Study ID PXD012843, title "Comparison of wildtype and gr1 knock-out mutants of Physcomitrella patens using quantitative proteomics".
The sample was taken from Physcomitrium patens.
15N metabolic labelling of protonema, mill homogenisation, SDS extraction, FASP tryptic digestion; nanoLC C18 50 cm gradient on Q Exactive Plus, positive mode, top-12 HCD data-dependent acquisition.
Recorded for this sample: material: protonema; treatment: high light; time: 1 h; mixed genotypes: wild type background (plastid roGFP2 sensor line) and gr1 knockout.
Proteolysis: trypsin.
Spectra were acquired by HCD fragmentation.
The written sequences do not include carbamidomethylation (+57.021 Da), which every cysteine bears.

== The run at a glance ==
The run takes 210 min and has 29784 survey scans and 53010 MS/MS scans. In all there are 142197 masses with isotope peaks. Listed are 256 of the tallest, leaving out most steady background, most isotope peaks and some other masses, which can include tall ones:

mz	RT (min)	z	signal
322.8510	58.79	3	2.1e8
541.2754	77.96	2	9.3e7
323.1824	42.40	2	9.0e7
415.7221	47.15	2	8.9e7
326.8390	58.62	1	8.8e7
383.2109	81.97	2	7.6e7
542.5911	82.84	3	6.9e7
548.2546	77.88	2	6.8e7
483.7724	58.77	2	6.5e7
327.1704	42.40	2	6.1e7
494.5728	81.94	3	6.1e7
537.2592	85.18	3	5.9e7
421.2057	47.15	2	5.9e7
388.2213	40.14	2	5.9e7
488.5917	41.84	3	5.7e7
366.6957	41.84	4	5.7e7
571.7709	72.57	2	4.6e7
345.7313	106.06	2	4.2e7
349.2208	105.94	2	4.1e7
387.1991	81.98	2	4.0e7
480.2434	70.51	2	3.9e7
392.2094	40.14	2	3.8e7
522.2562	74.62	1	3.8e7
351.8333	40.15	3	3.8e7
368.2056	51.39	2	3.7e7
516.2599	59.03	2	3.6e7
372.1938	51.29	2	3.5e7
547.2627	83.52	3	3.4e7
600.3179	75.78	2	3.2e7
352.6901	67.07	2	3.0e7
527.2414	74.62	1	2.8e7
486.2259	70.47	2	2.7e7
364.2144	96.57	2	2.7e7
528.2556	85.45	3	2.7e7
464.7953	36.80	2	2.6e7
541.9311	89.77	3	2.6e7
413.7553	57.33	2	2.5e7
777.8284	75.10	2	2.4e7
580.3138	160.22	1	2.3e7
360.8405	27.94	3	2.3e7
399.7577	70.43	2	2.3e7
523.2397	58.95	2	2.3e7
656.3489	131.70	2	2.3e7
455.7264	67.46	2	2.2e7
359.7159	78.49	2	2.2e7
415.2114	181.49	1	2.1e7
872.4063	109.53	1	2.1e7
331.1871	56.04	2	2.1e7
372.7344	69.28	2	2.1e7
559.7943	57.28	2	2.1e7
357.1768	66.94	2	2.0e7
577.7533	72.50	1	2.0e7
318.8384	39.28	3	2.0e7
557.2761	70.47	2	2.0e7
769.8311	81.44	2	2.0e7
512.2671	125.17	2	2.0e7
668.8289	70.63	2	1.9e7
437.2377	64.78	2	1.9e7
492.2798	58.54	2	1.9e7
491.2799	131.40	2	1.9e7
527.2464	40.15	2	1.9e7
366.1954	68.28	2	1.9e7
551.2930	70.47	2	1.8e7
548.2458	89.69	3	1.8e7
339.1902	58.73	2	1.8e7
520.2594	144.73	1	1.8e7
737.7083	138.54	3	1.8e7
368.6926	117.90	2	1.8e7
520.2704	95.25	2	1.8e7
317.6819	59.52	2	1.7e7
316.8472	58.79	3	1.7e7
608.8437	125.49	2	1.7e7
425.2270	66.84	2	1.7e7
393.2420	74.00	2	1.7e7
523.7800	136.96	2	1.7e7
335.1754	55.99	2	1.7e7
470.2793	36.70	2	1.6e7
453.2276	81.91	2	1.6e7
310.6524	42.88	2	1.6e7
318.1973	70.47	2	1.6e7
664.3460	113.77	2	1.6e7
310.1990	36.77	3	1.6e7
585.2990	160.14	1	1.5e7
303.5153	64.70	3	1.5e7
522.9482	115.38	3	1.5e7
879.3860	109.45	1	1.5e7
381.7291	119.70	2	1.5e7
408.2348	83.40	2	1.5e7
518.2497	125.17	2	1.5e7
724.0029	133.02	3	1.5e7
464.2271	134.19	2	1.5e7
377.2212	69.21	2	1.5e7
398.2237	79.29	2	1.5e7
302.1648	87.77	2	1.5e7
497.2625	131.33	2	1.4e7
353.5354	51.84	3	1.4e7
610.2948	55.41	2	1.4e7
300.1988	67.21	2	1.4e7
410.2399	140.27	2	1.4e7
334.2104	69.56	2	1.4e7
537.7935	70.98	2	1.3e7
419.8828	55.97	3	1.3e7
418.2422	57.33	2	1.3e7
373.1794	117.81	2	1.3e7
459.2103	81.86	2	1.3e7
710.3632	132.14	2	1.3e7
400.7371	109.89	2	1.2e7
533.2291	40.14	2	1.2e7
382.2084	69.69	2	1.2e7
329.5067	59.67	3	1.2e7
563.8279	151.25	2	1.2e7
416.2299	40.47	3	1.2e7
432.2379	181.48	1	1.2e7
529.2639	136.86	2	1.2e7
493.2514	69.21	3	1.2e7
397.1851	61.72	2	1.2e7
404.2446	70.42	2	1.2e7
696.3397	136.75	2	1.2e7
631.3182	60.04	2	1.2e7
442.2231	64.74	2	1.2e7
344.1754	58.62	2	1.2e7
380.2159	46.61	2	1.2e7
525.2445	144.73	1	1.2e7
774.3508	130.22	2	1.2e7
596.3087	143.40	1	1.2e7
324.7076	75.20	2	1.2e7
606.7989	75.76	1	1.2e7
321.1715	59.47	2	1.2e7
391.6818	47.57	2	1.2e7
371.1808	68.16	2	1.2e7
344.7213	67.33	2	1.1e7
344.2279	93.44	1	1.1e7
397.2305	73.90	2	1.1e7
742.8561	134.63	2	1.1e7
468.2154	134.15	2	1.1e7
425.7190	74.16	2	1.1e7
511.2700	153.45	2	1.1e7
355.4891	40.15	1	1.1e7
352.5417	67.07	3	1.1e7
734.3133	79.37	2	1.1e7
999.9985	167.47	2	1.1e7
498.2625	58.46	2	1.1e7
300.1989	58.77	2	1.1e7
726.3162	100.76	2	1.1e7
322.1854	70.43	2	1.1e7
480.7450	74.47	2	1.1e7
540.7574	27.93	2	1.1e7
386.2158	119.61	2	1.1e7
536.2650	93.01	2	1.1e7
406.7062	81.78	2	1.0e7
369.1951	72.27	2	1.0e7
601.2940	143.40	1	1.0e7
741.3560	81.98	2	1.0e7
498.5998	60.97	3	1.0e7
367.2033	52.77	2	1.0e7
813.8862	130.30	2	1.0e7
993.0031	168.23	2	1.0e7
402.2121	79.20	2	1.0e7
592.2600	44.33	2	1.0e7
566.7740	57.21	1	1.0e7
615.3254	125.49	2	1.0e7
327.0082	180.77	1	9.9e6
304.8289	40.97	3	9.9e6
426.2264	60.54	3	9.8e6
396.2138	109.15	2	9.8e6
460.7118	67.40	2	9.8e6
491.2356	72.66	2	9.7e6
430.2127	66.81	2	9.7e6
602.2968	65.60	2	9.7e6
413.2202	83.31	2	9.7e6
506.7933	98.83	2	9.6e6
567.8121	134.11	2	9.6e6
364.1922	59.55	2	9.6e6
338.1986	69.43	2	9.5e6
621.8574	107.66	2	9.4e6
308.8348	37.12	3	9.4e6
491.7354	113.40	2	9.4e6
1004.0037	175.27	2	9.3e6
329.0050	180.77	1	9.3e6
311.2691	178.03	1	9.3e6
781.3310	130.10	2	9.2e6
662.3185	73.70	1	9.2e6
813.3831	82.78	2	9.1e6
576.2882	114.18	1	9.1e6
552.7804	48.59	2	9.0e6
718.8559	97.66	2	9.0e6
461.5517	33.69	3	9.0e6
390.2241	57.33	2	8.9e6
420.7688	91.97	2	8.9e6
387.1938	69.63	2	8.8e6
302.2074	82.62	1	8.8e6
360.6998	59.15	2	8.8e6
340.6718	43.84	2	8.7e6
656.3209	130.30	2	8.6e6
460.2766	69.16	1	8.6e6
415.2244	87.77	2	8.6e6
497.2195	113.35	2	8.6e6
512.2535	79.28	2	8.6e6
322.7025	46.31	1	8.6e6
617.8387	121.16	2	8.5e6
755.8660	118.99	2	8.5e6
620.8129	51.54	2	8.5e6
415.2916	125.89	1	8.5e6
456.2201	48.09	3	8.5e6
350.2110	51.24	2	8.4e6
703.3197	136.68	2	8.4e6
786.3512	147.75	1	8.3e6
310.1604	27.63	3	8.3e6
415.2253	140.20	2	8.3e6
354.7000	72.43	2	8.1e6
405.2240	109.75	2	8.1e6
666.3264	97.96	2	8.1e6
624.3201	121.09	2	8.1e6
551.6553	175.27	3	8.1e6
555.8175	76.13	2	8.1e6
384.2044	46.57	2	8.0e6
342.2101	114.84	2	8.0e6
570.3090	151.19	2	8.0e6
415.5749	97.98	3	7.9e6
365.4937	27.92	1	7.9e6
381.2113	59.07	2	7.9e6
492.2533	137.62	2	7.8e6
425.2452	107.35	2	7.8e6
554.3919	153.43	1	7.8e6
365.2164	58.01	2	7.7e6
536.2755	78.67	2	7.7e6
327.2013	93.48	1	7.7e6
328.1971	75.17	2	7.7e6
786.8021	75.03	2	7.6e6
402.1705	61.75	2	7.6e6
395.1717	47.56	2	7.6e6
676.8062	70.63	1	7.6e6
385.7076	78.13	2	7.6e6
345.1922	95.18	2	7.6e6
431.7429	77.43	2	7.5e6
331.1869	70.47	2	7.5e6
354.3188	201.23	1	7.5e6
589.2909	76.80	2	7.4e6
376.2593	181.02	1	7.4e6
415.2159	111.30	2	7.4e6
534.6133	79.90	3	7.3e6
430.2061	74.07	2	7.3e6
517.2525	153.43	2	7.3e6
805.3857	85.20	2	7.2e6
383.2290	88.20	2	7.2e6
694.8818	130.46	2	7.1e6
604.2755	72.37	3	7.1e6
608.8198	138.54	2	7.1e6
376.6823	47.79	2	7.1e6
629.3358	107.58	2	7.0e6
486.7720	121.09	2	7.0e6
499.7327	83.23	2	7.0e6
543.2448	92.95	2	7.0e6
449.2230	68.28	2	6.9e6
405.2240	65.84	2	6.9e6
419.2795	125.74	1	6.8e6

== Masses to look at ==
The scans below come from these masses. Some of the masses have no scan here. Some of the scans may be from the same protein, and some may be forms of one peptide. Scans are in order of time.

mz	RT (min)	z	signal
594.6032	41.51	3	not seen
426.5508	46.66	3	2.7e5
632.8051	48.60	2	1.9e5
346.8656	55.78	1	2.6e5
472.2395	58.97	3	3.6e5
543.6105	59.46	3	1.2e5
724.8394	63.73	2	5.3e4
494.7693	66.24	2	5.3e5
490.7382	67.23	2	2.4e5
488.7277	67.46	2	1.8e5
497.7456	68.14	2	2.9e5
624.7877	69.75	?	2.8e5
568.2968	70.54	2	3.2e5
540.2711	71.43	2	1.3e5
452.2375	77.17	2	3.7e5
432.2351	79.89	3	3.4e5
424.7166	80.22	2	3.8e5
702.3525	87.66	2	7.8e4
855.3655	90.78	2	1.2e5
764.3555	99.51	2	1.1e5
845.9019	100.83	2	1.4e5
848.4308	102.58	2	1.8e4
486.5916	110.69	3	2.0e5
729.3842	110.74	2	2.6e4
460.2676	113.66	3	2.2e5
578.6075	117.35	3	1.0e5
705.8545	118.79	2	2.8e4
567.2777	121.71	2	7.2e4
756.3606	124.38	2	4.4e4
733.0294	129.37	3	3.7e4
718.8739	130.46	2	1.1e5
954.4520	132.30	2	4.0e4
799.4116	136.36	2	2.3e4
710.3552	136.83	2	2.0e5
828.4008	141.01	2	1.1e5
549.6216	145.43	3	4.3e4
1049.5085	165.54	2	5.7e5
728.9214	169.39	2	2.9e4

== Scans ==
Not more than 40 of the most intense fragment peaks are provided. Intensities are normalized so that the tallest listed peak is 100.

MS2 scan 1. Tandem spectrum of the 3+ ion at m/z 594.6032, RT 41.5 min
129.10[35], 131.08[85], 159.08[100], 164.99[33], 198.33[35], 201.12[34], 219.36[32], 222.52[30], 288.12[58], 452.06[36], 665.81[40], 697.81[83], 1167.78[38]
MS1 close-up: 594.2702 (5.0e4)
Peak labels:
- 159.08: b2
- 131.08: a2
- 697.81: y13 2+
- 288.12: b3
- 665.81: y13-CH4SO 2+
- 129.10: y1-H2O
Likeliest peptide: SAEVPAEASM(ox)KDGEESK with an M+1 precursor
Estimated probability: 0.60
Protein: MBD domain-containing protein (PHYPA_013491, A0A2K1JXW3), if the peptide is right

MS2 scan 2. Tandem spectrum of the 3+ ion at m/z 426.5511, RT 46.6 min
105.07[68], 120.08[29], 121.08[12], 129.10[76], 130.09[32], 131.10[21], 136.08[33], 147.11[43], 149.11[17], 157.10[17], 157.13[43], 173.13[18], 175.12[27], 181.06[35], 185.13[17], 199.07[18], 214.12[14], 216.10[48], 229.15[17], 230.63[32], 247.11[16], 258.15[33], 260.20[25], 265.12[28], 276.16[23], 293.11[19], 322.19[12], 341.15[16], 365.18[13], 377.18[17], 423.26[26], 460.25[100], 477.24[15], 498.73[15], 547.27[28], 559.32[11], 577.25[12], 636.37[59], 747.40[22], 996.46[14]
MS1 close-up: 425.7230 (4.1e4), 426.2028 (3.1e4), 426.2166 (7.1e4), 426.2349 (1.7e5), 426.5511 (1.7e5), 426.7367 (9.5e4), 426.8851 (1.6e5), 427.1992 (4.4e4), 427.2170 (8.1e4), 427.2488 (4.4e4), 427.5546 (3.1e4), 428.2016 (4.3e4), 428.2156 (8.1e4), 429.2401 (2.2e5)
Peak labels:
- 129.10: y1-H2O
- 157.13: a2
- 147.11: y1
- 258.15: y2-H2O
- 130.09: y1-NH3
- 120.08: Imm-F
- 547.27: y10 2+
- 276.16: y2
- 185.13: b2
- 498.73: y9 2+
- 996.46: y9
- 365.18: y10 3+
- 577.25: y5
Likeliest peptide: IAPSGFKGEDEK
Estimated probability: 0.90
Protein: Rieske domain-containing protein (LOC112278671, A0A2K1L0G0)

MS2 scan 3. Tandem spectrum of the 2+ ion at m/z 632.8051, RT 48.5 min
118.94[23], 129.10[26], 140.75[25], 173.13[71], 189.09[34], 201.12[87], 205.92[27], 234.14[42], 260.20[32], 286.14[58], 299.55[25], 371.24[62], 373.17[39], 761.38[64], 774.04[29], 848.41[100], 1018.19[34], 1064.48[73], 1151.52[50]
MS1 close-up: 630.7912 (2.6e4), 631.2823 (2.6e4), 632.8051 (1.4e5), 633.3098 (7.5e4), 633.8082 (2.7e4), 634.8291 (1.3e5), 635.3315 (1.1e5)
Peak labels:
- 848.41: y9
- 201.12: b2
- 1064.48: y11
- 173.13: a2
- 761.38: y8
- 1151.52: y12
- 189.09: internal TS
- 260.20: y2
- 129.10: y1-H2O
Likeliest peptide: LSDTSGDSGANLK
Estimated probability: 0.90
Protein: V-type proton ATPase subunit G (LOC112286351, A9RRP0)

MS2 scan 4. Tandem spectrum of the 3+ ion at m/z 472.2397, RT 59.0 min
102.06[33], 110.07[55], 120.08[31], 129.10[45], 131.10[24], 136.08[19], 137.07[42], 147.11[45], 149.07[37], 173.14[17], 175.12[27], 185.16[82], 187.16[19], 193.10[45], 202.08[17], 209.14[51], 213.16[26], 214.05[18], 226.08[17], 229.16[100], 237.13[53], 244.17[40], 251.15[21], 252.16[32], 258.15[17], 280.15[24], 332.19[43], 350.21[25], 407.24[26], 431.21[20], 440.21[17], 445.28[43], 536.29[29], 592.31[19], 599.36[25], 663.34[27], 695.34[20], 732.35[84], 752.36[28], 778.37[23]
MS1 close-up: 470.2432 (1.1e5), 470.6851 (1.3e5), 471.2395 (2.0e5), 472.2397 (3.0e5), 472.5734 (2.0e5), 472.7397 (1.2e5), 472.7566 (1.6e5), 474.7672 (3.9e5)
Peak labels:
- 110.07: Imm-H
- 237.13: b2
- 209.14: a2
- 147.11: y1
- 129.10: y1-H2O
- 332.19: y3
- 445.28: y4
- 102.06: Imm-E
- 536.29: b5
- 752.36: b7
- 663.34: y6
- 407.24: b4
- 350.21: b3
- 778.37: y7
- 431.21: y8-H2O 2+
- 592.31: y5
- 258.15: y2-NH3
- 440.21: y8 2+
Likeliest peptide: HVIGETDAM(ox)IGQK
Estimated probability: 0.99
Protein: Triosephosphate isomerase (LOC112293281, A0A2K1J847)

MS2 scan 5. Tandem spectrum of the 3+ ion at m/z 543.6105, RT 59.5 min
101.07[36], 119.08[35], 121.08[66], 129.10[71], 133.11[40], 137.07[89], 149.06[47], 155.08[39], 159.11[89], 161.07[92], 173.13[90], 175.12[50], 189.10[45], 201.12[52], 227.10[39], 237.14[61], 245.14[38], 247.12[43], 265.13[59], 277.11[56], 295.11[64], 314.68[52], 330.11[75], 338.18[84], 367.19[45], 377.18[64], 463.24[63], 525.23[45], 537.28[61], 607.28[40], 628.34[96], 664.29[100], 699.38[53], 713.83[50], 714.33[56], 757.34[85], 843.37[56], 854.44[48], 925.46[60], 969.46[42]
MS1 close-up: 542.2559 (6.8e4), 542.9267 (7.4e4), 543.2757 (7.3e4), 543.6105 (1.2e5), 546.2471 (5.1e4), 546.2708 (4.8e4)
Peak labels:
- 628.34: y5
- 330.11: b3-NH3
- 463.24: y8 2+
- 537.28: precursor-H2O 3+
- 699.38: y6
- 314.68: y5 2+
- 175.12: y1
- 101.07: a1
Likeliest peptide: QAM(ox)VEKPEAPEVQR with an M+1 precursor
Estimated probability: 0.70
Protein: Rieske domain-containing protein (LOC112278671, A0A2K1L0G0), if the peptide is right

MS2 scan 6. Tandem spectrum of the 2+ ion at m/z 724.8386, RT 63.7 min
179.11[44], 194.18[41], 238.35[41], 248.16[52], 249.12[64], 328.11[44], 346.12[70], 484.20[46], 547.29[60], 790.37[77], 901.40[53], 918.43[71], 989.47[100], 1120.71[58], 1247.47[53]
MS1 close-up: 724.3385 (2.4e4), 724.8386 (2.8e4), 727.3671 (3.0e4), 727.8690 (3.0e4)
Peak labels:
- 989.47: y9
- 790.37: y7
- 918.43: y8
- 346.12: b3
- 547.29: y5
- 901.40: b8
- 328.11: b3-H2O
Likeliest peptide: ETDLAQQDGVESR with an M+1 precursor
Estimated probability: 0.90
Protein: CS domain-containing protein (LOC112280294, A0A2K1L7F1)

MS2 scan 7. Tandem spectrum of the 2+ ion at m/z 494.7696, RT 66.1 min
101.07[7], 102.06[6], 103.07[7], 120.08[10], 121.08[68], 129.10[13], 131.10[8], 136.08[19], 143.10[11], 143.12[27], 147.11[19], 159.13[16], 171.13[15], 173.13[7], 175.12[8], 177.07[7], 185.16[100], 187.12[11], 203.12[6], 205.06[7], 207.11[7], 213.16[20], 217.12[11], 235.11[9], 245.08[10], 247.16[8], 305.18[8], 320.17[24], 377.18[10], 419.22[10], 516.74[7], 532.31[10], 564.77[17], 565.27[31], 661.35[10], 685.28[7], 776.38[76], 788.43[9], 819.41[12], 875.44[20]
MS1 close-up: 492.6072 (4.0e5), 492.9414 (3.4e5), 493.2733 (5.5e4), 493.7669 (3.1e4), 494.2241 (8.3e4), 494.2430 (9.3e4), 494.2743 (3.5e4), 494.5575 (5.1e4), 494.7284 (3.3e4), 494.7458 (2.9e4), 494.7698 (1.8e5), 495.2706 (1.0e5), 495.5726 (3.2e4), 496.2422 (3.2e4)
Peak labels:
- 185.16: a2
- 776.38: y7
- 875.44: y8
- 213.16: b2
- 147.11: y1
- 129.10: y1-H2O
- 419.22: y4
- 661.35: y6
- 532.31: y5
- 305.18: y3
- 102.06: Imm-E
Likeliest peptide: LVDELNSAK
Estimated probability: 0.99
Protein: Triosephosphate isomerase (LOC112293281, A0A2K1J847)

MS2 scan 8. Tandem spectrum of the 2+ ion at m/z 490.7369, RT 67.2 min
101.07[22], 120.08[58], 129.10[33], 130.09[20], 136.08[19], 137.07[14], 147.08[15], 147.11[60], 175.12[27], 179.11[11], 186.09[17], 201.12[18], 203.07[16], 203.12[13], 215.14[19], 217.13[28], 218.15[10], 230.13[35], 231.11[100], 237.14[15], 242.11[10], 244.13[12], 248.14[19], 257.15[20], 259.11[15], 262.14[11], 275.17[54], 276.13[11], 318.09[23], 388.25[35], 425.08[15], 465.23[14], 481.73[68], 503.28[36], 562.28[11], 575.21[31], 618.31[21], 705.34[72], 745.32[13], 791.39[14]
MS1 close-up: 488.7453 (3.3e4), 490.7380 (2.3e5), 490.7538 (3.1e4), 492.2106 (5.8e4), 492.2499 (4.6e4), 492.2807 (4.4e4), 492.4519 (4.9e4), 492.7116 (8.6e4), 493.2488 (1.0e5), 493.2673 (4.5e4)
Peak labels:
- 705.34: y7
- 481.73: precursor-H2O 2+
- 147.11: y1
- 120.08: Imm-F
- 275.17: y3
- 503.28: y5
- 388.25: y4
- 129.10: y1-H2O
- 575.21: b5-H2O
- 318.09: internal SDD
- 101.07: a1
- 618.31: y6
- 130.09: y1-NH3
- 248.14: a2
- 201.12: y2-NH3
- 203.07: internal SD
- 259.11: b2-NH3
- 745.32: b7-H2O
- 276.13: b2
- 218.15: y2
Likeliest peptide: QFSDDIGAK
Estimated probability: 0.99
Protein: Cytochrome P450 (LOC112288338, A0A2K1JTQ0)

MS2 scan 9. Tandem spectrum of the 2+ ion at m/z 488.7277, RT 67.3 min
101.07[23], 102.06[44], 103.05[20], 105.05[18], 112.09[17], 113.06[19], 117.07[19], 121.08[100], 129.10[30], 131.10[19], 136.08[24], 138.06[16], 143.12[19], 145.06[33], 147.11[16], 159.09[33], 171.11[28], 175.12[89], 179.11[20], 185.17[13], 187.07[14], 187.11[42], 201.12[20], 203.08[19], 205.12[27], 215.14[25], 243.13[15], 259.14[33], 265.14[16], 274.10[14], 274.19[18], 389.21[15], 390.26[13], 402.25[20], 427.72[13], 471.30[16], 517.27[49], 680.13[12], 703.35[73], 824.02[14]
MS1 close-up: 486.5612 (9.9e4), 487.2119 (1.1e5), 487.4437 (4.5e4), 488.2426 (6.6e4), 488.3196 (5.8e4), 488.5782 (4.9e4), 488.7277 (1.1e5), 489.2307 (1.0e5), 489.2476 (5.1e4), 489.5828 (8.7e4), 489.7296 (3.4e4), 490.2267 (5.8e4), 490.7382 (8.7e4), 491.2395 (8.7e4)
Peak labels:
- 175.12: y1
- 703.35: y5
- 517.27: y4
- 102.06: Imm-E
- 259.14: y4 2+
- 145.06: b2
- 159.09: Imm-W
- 101.07: Imm-Q
- 402.25: y3
- 117.07: a2
- 274.19: y2
- 112.09: Imm-R-NH3
- 274.10: b3
Likeliest peptide: SGEWDQVR
Estimated probability: 0.99
Protein: phosphoglycerate mutase (2,3-diphosphoglycerate-independent) (LOC112287967, A9T0F6)

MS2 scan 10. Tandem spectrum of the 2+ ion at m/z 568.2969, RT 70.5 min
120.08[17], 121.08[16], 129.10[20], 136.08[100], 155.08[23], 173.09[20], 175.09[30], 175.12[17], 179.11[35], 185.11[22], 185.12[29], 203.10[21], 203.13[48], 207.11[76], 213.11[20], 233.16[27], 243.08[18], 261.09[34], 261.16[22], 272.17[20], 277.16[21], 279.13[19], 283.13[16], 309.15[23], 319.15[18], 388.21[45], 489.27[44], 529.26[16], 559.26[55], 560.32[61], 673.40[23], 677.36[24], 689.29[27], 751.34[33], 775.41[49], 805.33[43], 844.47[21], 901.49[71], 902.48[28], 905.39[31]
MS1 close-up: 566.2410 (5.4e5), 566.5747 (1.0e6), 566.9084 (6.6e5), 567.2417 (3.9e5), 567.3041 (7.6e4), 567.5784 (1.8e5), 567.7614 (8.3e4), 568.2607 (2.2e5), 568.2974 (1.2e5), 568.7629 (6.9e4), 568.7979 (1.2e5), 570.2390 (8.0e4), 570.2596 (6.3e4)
Peak labels:
- 136.08: Imm-Y
- 207.11: a2
- 901.49: y10
- 560.32: y6
- 559.26: b6-NH3
- 489.27: y5
- 673.40: y7
- 844.47: y9
- 175.12: y1
Likeliest peptide: AYGGNLAGSAVR
Estimated probability: 0.99
Protein: 60S ribosomal protein L34 (LOC112288306, A9S0K9)

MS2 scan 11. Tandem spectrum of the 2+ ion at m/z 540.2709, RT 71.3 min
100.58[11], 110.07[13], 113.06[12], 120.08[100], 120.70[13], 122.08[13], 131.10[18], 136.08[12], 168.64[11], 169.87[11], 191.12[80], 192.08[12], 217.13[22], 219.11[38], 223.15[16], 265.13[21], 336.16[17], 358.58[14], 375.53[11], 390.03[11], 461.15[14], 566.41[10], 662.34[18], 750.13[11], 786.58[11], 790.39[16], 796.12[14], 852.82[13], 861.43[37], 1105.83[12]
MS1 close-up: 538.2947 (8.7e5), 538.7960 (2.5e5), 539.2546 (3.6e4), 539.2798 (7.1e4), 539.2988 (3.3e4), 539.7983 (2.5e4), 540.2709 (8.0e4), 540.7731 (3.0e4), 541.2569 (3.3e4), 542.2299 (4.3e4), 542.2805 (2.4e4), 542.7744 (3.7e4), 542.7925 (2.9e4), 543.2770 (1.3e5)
Peak labels:
- 120.08: Imm-F
- 191.12: a2
- 219.11: b2
- 861.43: y8
- 662.34: y6
- 790.39: y7
Likeliest peptide: AFAQDDTALK
Estimated probability: 0.70
Protein: DUF924 domain-containing protein (LOC112287091, A0A2K1K2N4), if the peptide is right

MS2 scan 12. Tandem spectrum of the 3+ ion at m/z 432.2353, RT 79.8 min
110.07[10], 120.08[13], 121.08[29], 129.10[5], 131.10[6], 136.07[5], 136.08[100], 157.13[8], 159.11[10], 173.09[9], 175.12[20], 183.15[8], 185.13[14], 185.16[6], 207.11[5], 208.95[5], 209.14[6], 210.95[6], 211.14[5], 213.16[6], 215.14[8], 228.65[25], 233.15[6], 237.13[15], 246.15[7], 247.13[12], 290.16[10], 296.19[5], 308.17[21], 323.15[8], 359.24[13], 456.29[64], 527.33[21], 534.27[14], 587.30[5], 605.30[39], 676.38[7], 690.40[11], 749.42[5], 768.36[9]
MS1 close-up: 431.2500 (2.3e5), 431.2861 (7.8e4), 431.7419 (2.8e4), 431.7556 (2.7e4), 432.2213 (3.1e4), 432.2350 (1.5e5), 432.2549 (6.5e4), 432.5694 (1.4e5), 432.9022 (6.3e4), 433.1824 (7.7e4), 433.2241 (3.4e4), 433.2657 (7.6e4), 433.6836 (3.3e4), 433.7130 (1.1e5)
Peak labels:
- 136.08: Imm-Y
- 456.29: y4
- 605.30: b6
- 228.65: y4 2+
- 527.33: y5
- 308.17: b3
- 175.12: y1
- 237.13: b2
- 185.13: internal LA
- 534.27: b5
- 359.24: y3
- 290.16: b3-H2O
- 110.07: Imm-H
- 768.36: b7
- 183.15: internal PL-CO
- 157.13: internal LA-CO
- 246.15: y2
- 209.14: a2
- 587.30: b6-H2O
- 211.14: internal PL
Likeliest peptide: HVAPEAYAPLAR
Estimated probability: 0.99
Protein: Alpha/beta hydrolase fold-5 domain-containing protein (LOC112282501, A0A2K1KHY0)

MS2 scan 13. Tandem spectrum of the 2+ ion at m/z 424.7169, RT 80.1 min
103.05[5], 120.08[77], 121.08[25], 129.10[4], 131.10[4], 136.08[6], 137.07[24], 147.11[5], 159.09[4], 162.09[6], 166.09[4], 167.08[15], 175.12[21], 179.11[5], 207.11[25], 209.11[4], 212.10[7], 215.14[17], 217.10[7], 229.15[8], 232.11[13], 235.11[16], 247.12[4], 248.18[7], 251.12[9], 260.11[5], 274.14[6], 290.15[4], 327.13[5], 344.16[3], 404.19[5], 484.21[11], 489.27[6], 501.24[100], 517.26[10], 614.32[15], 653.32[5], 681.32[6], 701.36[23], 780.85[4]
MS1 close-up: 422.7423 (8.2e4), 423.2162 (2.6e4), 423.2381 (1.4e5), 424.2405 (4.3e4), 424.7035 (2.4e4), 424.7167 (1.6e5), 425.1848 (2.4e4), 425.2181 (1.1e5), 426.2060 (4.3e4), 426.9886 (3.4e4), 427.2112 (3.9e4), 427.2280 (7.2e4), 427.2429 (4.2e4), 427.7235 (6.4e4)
Peak labels:
- 501.24: y4
- 120.08: Imm-F
- 207.11: a2
- 701.36: y6
- 175.12: y1
- 235.11: b2
- 614.32: y5
- 484.21: y4-NH3
- 251.12: y4 2+
- 217.10: b2-H2O
- 212.10: internal PN
- 327.13: internal PND
- 404.19: y3
- 290.15: y2
Likeliest peptide: FSIPNDR
Estimated probability: 0.99
Protein: Plastid lipid-associated protein/fibrillin conserved domain-containing protein (LOC112292054, A0A2K1JBW0)

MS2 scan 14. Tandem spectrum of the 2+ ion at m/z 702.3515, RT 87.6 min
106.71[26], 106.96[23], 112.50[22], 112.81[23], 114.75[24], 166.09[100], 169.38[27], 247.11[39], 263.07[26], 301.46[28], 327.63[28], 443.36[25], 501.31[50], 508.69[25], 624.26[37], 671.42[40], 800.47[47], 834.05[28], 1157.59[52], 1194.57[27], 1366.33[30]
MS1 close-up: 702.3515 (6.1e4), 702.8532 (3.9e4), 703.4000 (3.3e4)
Peak labels:
- 1157.59: y10
- 501.31: y4
- 800.47: y7
- 671.42: y6
- 247.11: b2
Likeliest peptide: VM(ox)DNQEAVNLVR
Estimated probability: 0.90
Protein: protein-serine/threonine phosphatase (LOC112284839, A0A7I4EGX0)

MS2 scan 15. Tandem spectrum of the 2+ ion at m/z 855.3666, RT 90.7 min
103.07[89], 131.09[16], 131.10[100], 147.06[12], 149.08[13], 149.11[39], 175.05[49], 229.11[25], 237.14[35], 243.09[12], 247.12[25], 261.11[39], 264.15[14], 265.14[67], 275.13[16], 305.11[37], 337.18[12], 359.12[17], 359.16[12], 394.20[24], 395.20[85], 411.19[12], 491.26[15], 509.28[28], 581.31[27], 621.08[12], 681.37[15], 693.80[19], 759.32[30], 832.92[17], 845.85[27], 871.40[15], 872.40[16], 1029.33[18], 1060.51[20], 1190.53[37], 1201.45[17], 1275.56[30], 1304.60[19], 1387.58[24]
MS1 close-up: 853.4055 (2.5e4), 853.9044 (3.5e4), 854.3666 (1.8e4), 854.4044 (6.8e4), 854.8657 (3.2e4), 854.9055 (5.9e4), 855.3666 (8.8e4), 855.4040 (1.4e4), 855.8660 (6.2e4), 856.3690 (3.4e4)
Peak labels: nothing assigned
Likeliest peptide: none found

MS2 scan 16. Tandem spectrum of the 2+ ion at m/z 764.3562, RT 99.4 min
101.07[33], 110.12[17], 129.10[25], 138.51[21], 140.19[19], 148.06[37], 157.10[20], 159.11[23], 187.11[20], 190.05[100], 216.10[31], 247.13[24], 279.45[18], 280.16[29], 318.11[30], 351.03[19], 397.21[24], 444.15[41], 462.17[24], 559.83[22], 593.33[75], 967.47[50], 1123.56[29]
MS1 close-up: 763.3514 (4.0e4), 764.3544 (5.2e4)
Peak labels:
- 190.05: b1
- 593.33: y5
- 967.47: y9
- 444.15: b4-H2O
- 101.07: Imm-Q
- 216.10: internal QS
- 318.11: b2
- 1123.56: y11
- 129.10: y1-H2O
- 397.21: y3
- 462.17: b4
- 157.10: internal GV
Likeliest peptide: (ac)-M(ox)QSGVDTSAPVYSK
Estimated probability: 0.99
Protein: alanine transaminase (LOC112287353, A0A2K1JYI1)

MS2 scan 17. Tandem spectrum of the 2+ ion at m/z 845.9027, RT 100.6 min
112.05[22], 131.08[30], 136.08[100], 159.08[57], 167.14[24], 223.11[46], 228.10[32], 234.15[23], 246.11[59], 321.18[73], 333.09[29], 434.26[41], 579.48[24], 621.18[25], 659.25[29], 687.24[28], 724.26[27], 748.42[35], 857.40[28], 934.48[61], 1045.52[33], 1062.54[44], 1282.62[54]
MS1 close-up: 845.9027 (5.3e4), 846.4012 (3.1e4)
Peak labels:
- 136.08: Imm-Y
- 321.18: y3
- 934.48: y9
- 246.11: b3
- 159.08: b2
- 1282.62: y12
- 1062.54: y10
- 434.26: y4
- 748.42: y7
- 1045.52: y10-NH3
- 228.10: b3-H2O
- 131.08: a2
- 234.15: y2
Likeliest peptide: SASYGYQDANTVISSK
Estimated probability: 0.99
Protein: Alpha/beta hydrolase fold-5 domain-containing protein (LOC112282501, A0A2K1KHY0)

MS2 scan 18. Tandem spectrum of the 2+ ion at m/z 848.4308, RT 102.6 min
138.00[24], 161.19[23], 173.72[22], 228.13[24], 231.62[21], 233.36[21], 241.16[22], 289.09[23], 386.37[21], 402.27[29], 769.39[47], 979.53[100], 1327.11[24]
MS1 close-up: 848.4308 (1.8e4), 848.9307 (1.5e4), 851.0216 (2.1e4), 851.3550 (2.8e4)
Peak labels:
- 979.53: y9
- 769.39: y7
- 228.13: b2
Likeliest peptide: VQCTEVPIPNTGPQR
Estimated probability: 0.60
Protein: Alpha/beta hydrolase fold-5 domain-containing protein (LOC112282501, A0A2K1KHY0), if the peptide is right

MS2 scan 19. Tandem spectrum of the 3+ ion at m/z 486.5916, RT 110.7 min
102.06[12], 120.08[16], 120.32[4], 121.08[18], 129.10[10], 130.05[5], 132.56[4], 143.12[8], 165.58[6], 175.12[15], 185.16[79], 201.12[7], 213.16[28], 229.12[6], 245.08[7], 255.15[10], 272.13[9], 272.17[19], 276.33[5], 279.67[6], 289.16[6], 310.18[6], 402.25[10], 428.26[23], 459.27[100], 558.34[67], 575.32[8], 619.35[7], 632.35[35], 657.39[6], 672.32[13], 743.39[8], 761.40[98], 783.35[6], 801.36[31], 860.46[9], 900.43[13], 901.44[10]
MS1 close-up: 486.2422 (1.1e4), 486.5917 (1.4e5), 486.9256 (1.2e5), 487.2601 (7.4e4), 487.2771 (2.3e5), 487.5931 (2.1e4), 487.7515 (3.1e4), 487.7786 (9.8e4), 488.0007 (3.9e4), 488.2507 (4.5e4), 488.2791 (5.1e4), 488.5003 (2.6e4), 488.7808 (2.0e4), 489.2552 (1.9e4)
Peak labels:
- 459.27: y4
- 558.34: y5
- 801.36: b7
- 175.12: y1
- 672.32: b6
- 900.43: b8
- 102.06: Imm-E
- 402.25: y3
- 272.13: y2-NH3
- 289.16: y2
- 279.67: y5 2+
- 783.35: b7-H2O
Likeliest peptide: AKDELDEVVGLNR
Estimated probability: 0.99
Protein: Cytochrome P450 (LOC112288338, A0A2K1JTQ0)

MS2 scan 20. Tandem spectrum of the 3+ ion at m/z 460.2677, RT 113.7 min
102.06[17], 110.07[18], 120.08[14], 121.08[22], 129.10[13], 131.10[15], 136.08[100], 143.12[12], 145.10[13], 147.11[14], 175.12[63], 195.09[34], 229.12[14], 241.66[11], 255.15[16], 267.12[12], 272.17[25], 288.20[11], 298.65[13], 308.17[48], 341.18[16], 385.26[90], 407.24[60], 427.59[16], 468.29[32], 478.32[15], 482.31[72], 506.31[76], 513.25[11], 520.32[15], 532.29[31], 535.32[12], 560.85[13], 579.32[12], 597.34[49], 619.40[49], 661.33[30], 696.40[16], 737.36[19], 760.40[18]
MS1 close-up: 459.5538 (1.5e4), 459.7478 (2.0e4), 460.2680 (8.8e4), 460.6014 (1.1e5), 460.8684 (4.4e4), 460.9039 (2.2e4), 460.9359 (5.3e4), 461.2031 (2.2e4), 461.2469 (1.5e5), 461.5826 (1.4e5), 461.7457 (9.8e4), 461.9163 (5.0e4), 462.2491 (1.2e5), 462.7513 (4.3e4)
Peak labels:
- 385.26: y3
- 506.31: b5
- 175.12: y1
- 407.24: b4
- 619.40: b6
- 597.34: y5-CH4SO
- 308.17: b3
- 195.09: b2
- 468.29: y4-CH4SO
- 532.29: y4
- 661.33: y5
- 110.07: Imm-H
- 760.40: y6
- 102.06: Imm-E
- 478.32: a5
- 229.12: internal VE
- 288.20: y2
Likeliest peptide: GHLVVIVEM(ox)PLR
Estimated probability: 0.99
Protein: Alpha/beta hydrolase fold-5 domain-containing protein (LOC112282501, A0A2K1KHY0)

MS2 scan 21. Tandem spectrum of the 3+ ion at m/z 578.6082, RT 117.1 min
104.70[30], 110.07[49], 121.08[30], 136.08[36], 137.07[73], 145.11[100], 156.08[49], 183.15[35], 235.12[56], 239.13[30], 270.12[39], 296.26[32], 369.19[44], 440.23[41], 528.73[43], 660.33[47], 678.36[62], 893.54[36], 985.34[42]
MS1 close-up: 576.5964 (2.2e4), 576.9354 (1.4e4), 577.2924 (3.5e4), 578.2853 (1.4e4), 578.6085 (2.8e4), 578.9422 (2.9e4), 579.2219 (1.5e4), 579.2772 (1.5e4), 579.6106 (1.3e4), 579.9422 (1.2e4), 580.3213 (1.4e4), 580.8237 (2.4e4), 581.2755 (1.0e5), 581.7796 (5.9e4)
Peak labels:
- 678.36: b7
- 235.12: b2
- 156.08: y1
- 110.07: Imm-H
- 369.19: y4
- 528.73: y10 2+
- 440.23: y5
- 270.12: y3
Likeliest peptide: HPSLSGVPEGM(ox)WAVGGH
Estimated probability: 0.90
Protein: Alpha/beta hydrolase fold-5 domain-containing protein (LOC112282501, A0A2K1KHY0)

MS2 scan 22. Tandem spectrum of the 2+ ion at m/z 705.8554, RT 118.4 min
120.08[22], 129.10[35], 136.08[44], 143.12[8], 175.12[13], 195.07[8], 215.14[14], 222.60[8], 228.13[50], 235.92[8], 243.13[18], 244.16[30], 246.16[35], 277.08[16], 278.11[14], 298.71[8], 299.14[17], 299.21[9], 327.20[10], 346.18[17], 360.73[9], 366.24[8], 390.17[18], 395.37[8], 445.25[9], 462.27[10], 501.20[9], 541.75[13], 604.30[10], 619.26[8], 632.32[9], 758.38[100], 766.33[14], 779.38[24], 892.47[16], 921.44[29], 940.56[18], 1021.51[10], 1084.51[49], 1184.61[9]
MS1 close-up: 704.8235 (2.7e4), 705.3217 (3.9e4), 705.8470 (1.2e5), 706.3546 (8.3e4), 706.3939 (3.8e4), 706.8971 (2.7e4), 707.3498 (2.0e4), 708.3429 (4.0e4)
Peak labels:
- 758.38: y8
- 228.13: b3
- 1084.51: y10
- 136.08: Imm-Y
- 246.16: y2
- 921.44: y9
- 175.12: y1
- 604.30: y6
- 327.20: b4
- 299.21: a4
Likeliest peptide: GGLVYYPGGSVDAR
Estimated probability: 0.99
Protein: Alpha/beta hydrolase fold-5 domain-containing protein (LOC112282501, A0A2K1KHY0)

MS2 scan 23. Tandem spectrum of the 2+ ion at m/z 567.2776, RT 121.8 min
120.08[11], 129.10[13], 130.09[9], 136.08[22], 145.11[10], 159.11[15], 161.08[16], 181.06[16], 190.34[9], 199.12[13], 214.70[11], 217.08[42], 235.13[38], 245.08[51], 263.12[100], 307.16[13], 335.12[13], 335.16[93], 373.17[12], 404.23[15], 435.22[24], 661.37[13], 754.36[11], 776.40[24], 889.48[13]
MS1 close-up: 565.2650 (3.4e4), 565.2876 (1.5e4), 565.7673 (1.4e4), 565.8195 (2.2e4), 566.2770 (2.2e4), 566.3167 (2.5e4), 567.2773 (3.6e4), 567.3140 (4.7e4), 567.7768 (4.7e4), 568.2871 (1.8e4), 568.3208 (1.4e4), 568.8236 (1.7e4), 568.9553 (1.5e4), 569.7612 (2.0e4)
Peak labels:
- 245.08: b2
- 217.08: a2
- 776.40: y7
- 404.23: y3
- 129.10: y1-H2O
- 889.48: y8
- 661.37: y6
- 130.09: y1-NH3
Likeliest peptide: DEIDSVAWAK
Estimated probability: 0.90
Protein: Dynamin-related GTPase (LOC112296108, A9SRT4)

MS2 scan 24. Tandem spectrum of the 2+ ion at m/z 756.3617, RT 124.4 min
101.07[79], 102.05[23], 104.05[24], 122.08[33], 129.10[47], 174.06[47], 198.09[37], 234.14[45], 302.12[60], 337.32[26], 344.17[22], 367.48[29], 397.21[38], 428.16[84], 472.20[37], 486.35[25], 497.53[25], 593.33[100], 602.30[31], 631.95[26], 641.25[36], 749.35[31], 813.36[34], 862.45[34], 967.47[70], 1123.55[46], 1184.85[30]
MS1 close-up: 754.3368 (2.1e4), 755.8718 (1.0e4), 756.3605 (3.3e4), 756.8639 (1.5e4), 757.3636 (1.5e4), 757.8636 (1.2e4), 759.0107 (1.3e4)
Compared with scan 16, this peptide measures about 15.99 Da lighter. Shared peaks include scan 16's y3, y5 and y9. Moved by the same mass: that scan's b1 to 174.06, b2 to 302.12.
Peak labels:
- 593.33: y5
- 428.16: b4-H2O
- 101.07: Imm-Q
- 967.47: y9
- 302.12: b2
- 174.06: b1
- 129.10: y1-H2O
- 234.14: y2
- 397.21: y3
- 104.05: Imm-M
Likeliest peptide: (ac)-MQSGVDTSAPVYSK
Estimated probability: 0.90
Protein: alanine transaminase (LOC112287353, A0A2K1JYI1)

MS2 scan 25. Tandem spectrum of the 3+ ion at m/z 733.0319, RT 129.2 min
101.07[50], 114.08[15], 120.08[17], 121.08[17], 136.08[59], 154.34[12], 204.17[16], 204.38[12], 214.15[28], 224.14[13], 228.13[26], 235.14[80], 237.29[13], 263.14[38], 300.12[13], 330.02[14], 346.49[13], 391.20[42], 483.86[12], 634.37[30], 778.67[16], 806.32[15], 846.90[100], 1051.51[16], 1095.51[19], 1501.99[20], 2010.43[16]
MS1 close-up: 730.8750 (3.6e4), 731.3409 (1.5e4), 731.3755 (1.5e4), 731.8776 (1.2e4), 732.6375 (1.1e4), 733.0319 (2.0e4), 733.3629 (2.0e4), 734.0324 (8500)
Peak labels:
- 846.90: b15 2+
- 235.14: a2
- 136.08: Imm-Y
- 101.07: Imm-Q
- 391.20: b3
- 263.14: b2
- 228.13: internal VQ
- 1095.51: y9
- 120.08: Imm-F
Likeliest peptide: YVQIPSDQGISFDKNPEMK with an M+1 precursor
Estimated probability: 0.60
Protein: phosphoglycerate mutase (2,3-diphosphoglycerate-independent) (LOC112287967, A9T0F6), if the peptide is right

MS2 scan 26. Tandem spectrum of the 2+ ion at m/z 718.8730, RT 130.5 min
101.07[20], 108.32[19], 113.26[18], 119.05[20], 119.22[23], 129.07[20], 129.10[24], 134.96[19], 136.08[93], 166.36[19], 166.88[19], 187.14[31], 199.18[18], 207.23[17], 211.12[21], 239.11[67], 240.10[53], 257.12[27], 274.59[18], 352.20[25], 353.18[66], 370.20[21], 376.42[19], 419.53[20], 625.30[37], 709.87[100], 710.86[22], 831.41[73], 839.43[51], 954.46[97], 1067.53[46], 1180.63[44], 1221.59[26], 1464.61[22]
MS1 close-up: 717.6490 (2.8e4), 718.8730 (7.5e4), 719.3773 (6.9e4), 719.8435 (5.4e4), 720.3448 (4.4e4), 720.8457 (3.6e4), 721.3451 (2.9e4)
Peak labels:
- 709.87: precursor-H2O 2+
- 954.46: y8
- 136.08: Imm-Y
- 239.11: b2-H2O
- 353.18: b3-NH3
- 240.10: b2-NH3
- 839.43: y7
- 1067.53: y9
- 1180.63: y10
- 625.30: y5
- 257.12: b2
- 352.20: b3-H2O
- 370.20: b3
- 101.07: a1
Likeliest peptide: QQLIDTLYGTER
Estimated probability: 0.90
Protein: Plastid lipid-associated protein/fibrillin conserved domain-containing protein (LOC112292054, A0A2K1JBW0)

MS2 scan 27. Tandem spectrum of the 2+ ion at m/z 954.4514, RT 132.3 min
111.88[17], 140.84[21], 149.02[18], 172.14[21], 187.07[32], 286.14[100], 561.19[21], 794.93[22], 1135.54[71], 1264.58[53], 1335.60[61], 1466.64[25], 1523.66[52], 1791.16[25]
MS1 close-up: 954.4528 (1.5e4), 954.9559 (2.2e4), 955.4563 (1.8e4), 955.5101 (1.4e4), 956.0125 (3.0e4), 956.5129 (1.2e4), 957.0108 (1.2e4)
Peak labels:
- 286.14: b3
- 1135.54: y11
- 1335.60: y13
- 1264.58: y12
- 1523.66: y15
- 187.07: b2
- 1466.64: y14
Likeliest peptide: DAVVGMAEGSTEGVEEVTK
Estimated probability: 0.90
Protein: MBD domain-containing protein (PHYPA_013491, A0A2K1JXW3)

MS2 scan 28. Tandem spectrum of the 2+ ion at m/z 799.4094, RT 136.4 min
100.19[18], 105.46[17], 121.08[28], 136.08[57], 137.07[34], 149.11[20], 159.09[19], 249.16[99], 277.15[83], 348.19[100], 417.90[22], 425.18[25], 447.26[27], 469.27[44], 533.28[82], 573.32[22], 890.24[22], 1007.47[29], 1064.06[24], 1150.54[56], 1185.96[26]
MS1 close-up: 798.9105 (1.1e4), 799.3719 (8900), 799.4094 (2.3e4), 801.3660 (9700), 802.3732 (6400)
Peak labels:
- 348.19: b3
- 249.16: a2
- 277.15: b2
- 533.28: y5
- 136.08: Imm-Y
- 1150.54: y10
- 469.27: y5-CH4SO
- 447.26: b4
Likeliest peptide: IYAVFDNQLPAAM(ox)K with an M+1 precursor
Estimated probability: 0.80
Protein: Dynamin-related GTPase (LOC112296108, A9SRT4), if the peptide is right

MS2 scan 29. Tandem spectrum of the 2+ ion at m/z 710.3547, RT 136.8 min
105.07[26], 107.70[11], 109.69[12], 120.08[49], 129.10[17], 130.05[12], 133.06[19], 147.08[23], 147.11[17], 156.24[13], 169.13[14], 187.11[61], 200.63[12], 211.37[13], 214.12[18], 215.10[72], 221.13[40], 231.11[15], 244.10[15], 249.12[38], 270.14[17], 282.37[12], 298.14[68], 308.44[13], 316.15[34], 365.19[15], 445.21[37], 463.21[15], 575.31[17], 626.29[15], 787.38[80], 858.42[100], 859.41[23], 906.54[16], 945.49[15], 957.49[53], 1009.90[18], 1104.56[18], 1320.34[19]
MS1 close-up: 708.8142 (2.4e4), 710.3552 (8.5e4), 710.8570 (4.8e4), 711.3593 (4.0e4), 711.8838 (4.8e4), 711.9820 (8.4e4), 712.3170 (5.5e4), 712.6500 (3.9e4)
Peak labels:
- 858.42: y8
- 787.38: y7
- 215.10: b2
- 298.14: b3-H2O
- 187.11: a2
- 957.49: y9
- 120.08: Imm-F
- 221.13: internal TF-CO
- 249.12: internal TF
- 445.21: b4-H2O
- 316.15: b3
- 1104.56: y10
- 129.10: y1-H2O
- 575.31: y5
- 147.11: y1
- 463.21: b4
- 231.11: internal TF-H2O
Likeliest peptide: DVTFVAPDGEEIK
Estimated probability: 0.99
Protein: MBD domain-containing protein (PHYPA_013491, A0A2K1JXW3)

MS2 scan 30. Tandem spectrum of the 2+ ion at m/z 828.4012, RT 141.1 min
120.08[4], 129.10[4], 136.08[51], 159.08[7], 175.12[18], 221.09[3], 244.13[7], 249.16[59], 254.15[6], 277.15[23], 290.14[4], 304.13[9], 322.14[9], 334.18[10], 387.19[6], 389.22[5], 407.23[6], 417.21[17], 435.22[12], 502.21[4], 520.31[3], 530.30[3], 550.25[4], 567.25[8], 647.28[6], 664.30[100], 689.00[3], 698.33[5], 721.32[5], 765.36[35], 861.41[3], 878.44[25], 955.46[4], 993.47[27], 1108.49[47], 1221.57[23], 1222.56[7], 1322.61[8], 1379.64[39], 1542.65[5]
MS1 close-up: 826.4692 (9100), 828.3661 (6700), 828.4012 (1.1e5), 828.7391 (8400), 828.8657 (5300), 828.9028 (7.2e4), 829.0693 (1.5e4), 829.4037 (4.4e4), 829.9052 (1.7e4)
Peak labels:
- 664.30: y6
- 249.16: a2
- 136.08: Imm-Y
- 1108.49: y10
- 1379.64: y13
- 765.36: y7
- 993.47: y9
- 878.44: y8
- 1221.57: y11
- 277.15: b2
- 175.12: y1
- 417.21: b4-H2O
- 435.22: b4
- 334.18: b3
- 304.13: internal YGT-H2O
- 322.14: internal YGT
- 567.25: y5
- 1322.61: y12
- 159.08: internal GT
- 647.28: y6-NH3
- 387.19: internal GTLD
- 407.23: a4
- 290.14: y2
- 861.41: y8-NH3
- 530.30: b5-H2O
Likeliest peptide: IYGTLDDLTPGGYDR
Estimated probability: 0.99
Protein: Alpha/beta hydrolase fold-5 domain-containing protein (LOC112282501, A0A2K1KHY0)

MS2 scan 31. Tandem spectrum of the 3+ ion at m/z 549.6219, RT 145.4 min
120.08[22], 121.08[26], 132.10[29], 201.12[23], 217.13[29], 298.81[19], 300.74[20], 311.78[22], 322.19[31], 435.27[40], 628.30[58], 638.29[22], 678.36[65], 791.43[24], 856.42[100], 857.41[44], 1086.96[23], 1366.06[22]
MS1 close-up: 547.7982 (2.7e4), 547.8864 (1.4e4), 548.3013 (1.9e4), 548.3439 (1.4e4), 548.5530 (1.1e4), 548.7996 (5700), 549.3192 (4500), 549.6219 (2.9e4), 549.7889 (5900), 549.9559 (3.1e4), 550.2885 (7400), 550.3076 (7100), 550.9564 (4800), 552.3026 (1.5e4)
Peak labels:
- 856.42: b7
- 678.36: y5
- 628.30: b5
- 435.27: y3
- 322.19: y2
- 791.43: y6
- 120.08: Imm-F
Likeliest peptide: LRENDLDINELFR
Estimated probability: 0.90
Protein: MPN domain-containing protein (LOC112293506, A9TB60)

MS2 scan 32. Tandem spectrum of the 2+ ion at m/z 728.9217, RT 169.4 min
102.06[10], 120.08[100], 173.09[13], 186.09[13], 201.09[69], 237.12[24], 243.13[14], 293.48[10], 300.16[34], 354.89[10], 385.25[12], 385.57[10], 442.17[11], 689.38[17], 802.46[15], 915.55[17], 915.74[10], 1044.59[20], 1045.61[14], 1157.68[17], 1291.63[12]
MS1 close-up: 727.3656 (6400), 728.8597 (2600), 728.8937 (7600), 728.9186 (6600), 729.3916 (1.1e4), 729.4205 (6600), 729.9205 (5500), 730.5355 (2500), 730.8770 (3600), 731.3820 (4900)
Peak labels:
- 201.09: b2
- 300.16: b3
- 1044.59: y9
- 1157.68: y10
- 915.55: y8
- 689.38: y6
- 802.46: y7
- 243.13: internal IE
- 173.09: a2
- 102.06: Imm-E
Likeliest peptide: AEVIELITQLEAK
Estimated probability: 0.90
Protein: Plastid lipid-associated protein/fibrillin conserved domain-containing protein (LOC112292054, A0A2K1JBW0)

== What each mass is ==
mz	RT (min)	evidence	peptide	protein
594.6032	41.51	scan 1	SAEVPAEASM(ox)KDGEESK with an M+1 precursor (uncertain)	MBD domain-containing protein (A0A2K1JXW3), if the peptide is right
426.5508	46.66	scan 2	IAPSGFKGEDEK	Rieske domain-containing protein (A0A2K1L0G0)
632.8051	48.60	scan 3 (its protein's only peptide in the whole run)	LSDTSGDSGANLK	V-type proton ATPase subunit G (A9RRP0) (rests on one peptide)
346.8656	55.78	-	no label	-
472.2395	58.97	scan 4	HVIGETDAM(ox)IGQK	Triosephosphate isomerase (A0A2K1J847)
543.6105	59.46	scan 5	QAM(ox)VEKPEAPEVQR with an M+1 precursor (uncertain)	Rieske domain-containing protein (A0A2K1L0G0), if the peptide is right
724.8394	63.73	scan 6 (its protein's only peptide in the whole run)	ETDLAQQDGVESR with an M+1 precursor	CS domain-containing protein (A0A2K1L7F1) (rests on one peptide)
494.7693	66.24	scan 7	LVDELNSAK	Triosephosphate isomerase (A0A2K1J847)
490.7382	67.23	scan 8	QFSDDIGAK	Cytochrome P450 (A0A2K1JTQ0)
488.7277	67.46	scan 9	SGEWDQVR	phosphoglycerate mutase (2,3-diphosphoglycerate-independent) (A9T0F6)
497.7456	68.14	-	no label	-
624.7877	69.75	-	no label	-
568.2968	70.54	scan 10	AYGGNLAGSAVR	60S ribosomal protein L34 (A9S0K9)
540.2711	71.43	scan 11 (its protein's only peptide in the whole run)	AFAQDDTALK (uncertain)	DUF924 domain-containing protein (A0A2K1K2N4), if the peptide is right (rests on one peptide)
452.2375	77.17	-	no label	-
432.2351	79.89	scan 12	HVAPEAYAPLAR	Alpha/beta hydrolase fold-5 domain-containing protein (A0A2K1KHY0)
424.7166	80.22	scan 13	FSIPNDR	Plastid lipid-associated protein/fibrillin conserved domain-containing protein (A0A2K1JBW0)
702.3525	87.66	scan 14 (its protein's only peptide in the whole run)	VM(ox)DNQEAVNLVR	protein-serine/threonine phosphatase (A0A7I4EGX0) (rests on one peptide)
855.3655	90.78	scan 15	no label	-
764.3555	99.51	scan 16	(ac)-M(ox)QSGVDTSAPVYSK	alanine transaminase (A0A2K1JYI1)
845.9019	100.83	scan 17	SASYGYQDANTVISSK	Alpha/beta hydrolase fold-5 domain-containing protein (A0A2K1KHY0)
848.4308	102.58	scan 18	VQCTEVPIPNTGPQR (uncertain)	Alpha/beta hydrolase fold-5 domain-containing protein (A0A2K1KHY0), if the peptide is right
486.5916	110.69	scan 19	AKDELDEVVGLNR	Cytochrome P450 (A0A2K1JTQ0)
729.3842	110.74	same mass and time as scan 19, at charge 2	AKDELDEVVGLNR	Cytochrome P450 (A0A2K1JTQ0)
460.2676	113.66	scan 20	GHLVVIVEM(ox)PLR	Alpha/beta hydrolase fold-5 domain-containing protein (A0A2K1KHY0)
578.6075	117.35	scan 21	HPSLSGVPEGM(ox)WAVGGH	Alpha/beta hydrolase fold-5 domain-containing protein (A0A2K1KHY0)
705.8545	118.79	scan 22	GGLVYYPGGSVDAR	Alpha/beta hydrolase fold-5 domain-containing protein (A0A2K1KHY0)
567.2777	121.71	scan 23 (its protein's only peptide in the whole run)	DEIDSVAWAK	Dynamin-related GTPase (A9SRT4) (rests on one peptide)
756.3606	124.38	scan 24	(ac)-MQSGVDTSAPVYSK	alanine transaminase (A0A2K1JYI1)
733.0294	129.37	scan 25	YVQIPSDQGISFDKNPEMK with an M+1 precursor (uncertain)	phosphoglycerate mutase (2,3-diphosphoglycerate-independent) (A9T0F6), if the peptide is right
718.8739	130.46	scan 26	QQLIDTLYGTER	Plastid lipid-associated protein/fibrillin conserved domain-containing protein (A0A2K1JBW0)
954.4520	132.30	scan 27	DAVVGMAEGSTEGVEEVTK	MBD domain-containing protein (A0A2K1JXW3)
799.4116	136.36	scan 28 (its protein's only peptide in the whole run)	IYAVFDNQLPAAM(ox)K with an M+1 precursor (uncertain)	Dynamin-related GTPase (A9SRT4), if the peptide is right (rests on one peptide)
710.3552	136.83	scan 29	DVTFVAPDGEEIK	MBD domain-containing protein (A0A2K1JXW3)
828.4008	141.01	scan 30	IYGTLDDLTPGGYDR	Alpha/beta hydrolase fold-5 domain-containing protein (A0A2K1KHY0)
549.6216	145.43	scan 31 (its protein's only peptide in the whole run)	LRENDLDINELFR	MPN domain-containing protein (A9TB60) (rests on one peptide)
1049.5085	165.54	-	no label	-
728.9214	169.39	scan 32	AEVIELITQLEAK	Plastid lipid-associated protein/fibrillin conserved domain-containing protein (A0A2K1JBW0)

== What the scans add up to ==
- Scans 4 and 7: 2 peptides of Triosephosphate isomerase (LOC112293281, A0A2K1J847). These scans cover residues 93-101 and 169-181 of its 325 residues.
- Scans 8 and 19: 2 peptides of Cytochrome P450 (LOC112288338, A0A2K1JTQ0). These scans cover residues 258-266 and 346-358 of its 525 residues.
- Scans 12, 17, 20, 21, 22 and 30: 6 peptides of Alpha/beta hydrolase fold-5 domain-containing protein (LOC112282501, A0A2K1KHY0). These scans cover residues 88-99, 318-331, 344-388 and 430-444 of its 604 residues. Scan 18 may belong here too.
- Scans 13, 26 and 32: 3 peptides of Plastid lipid-associated protein/fibrillin conserved domain-containing protein (LOC112292054, A0A2K1JBW0). These scans cover residues 159-170, 180-192 and 338-344 of its 380 residues.
- Scans 27 and 29: 2 peptides of MBD domain-containing protein (PHYPA_013491, A0A2K1JXW3). These scans cover residues 207-219 and 419-437 of its 452 residues. Scan 1 may belong here too.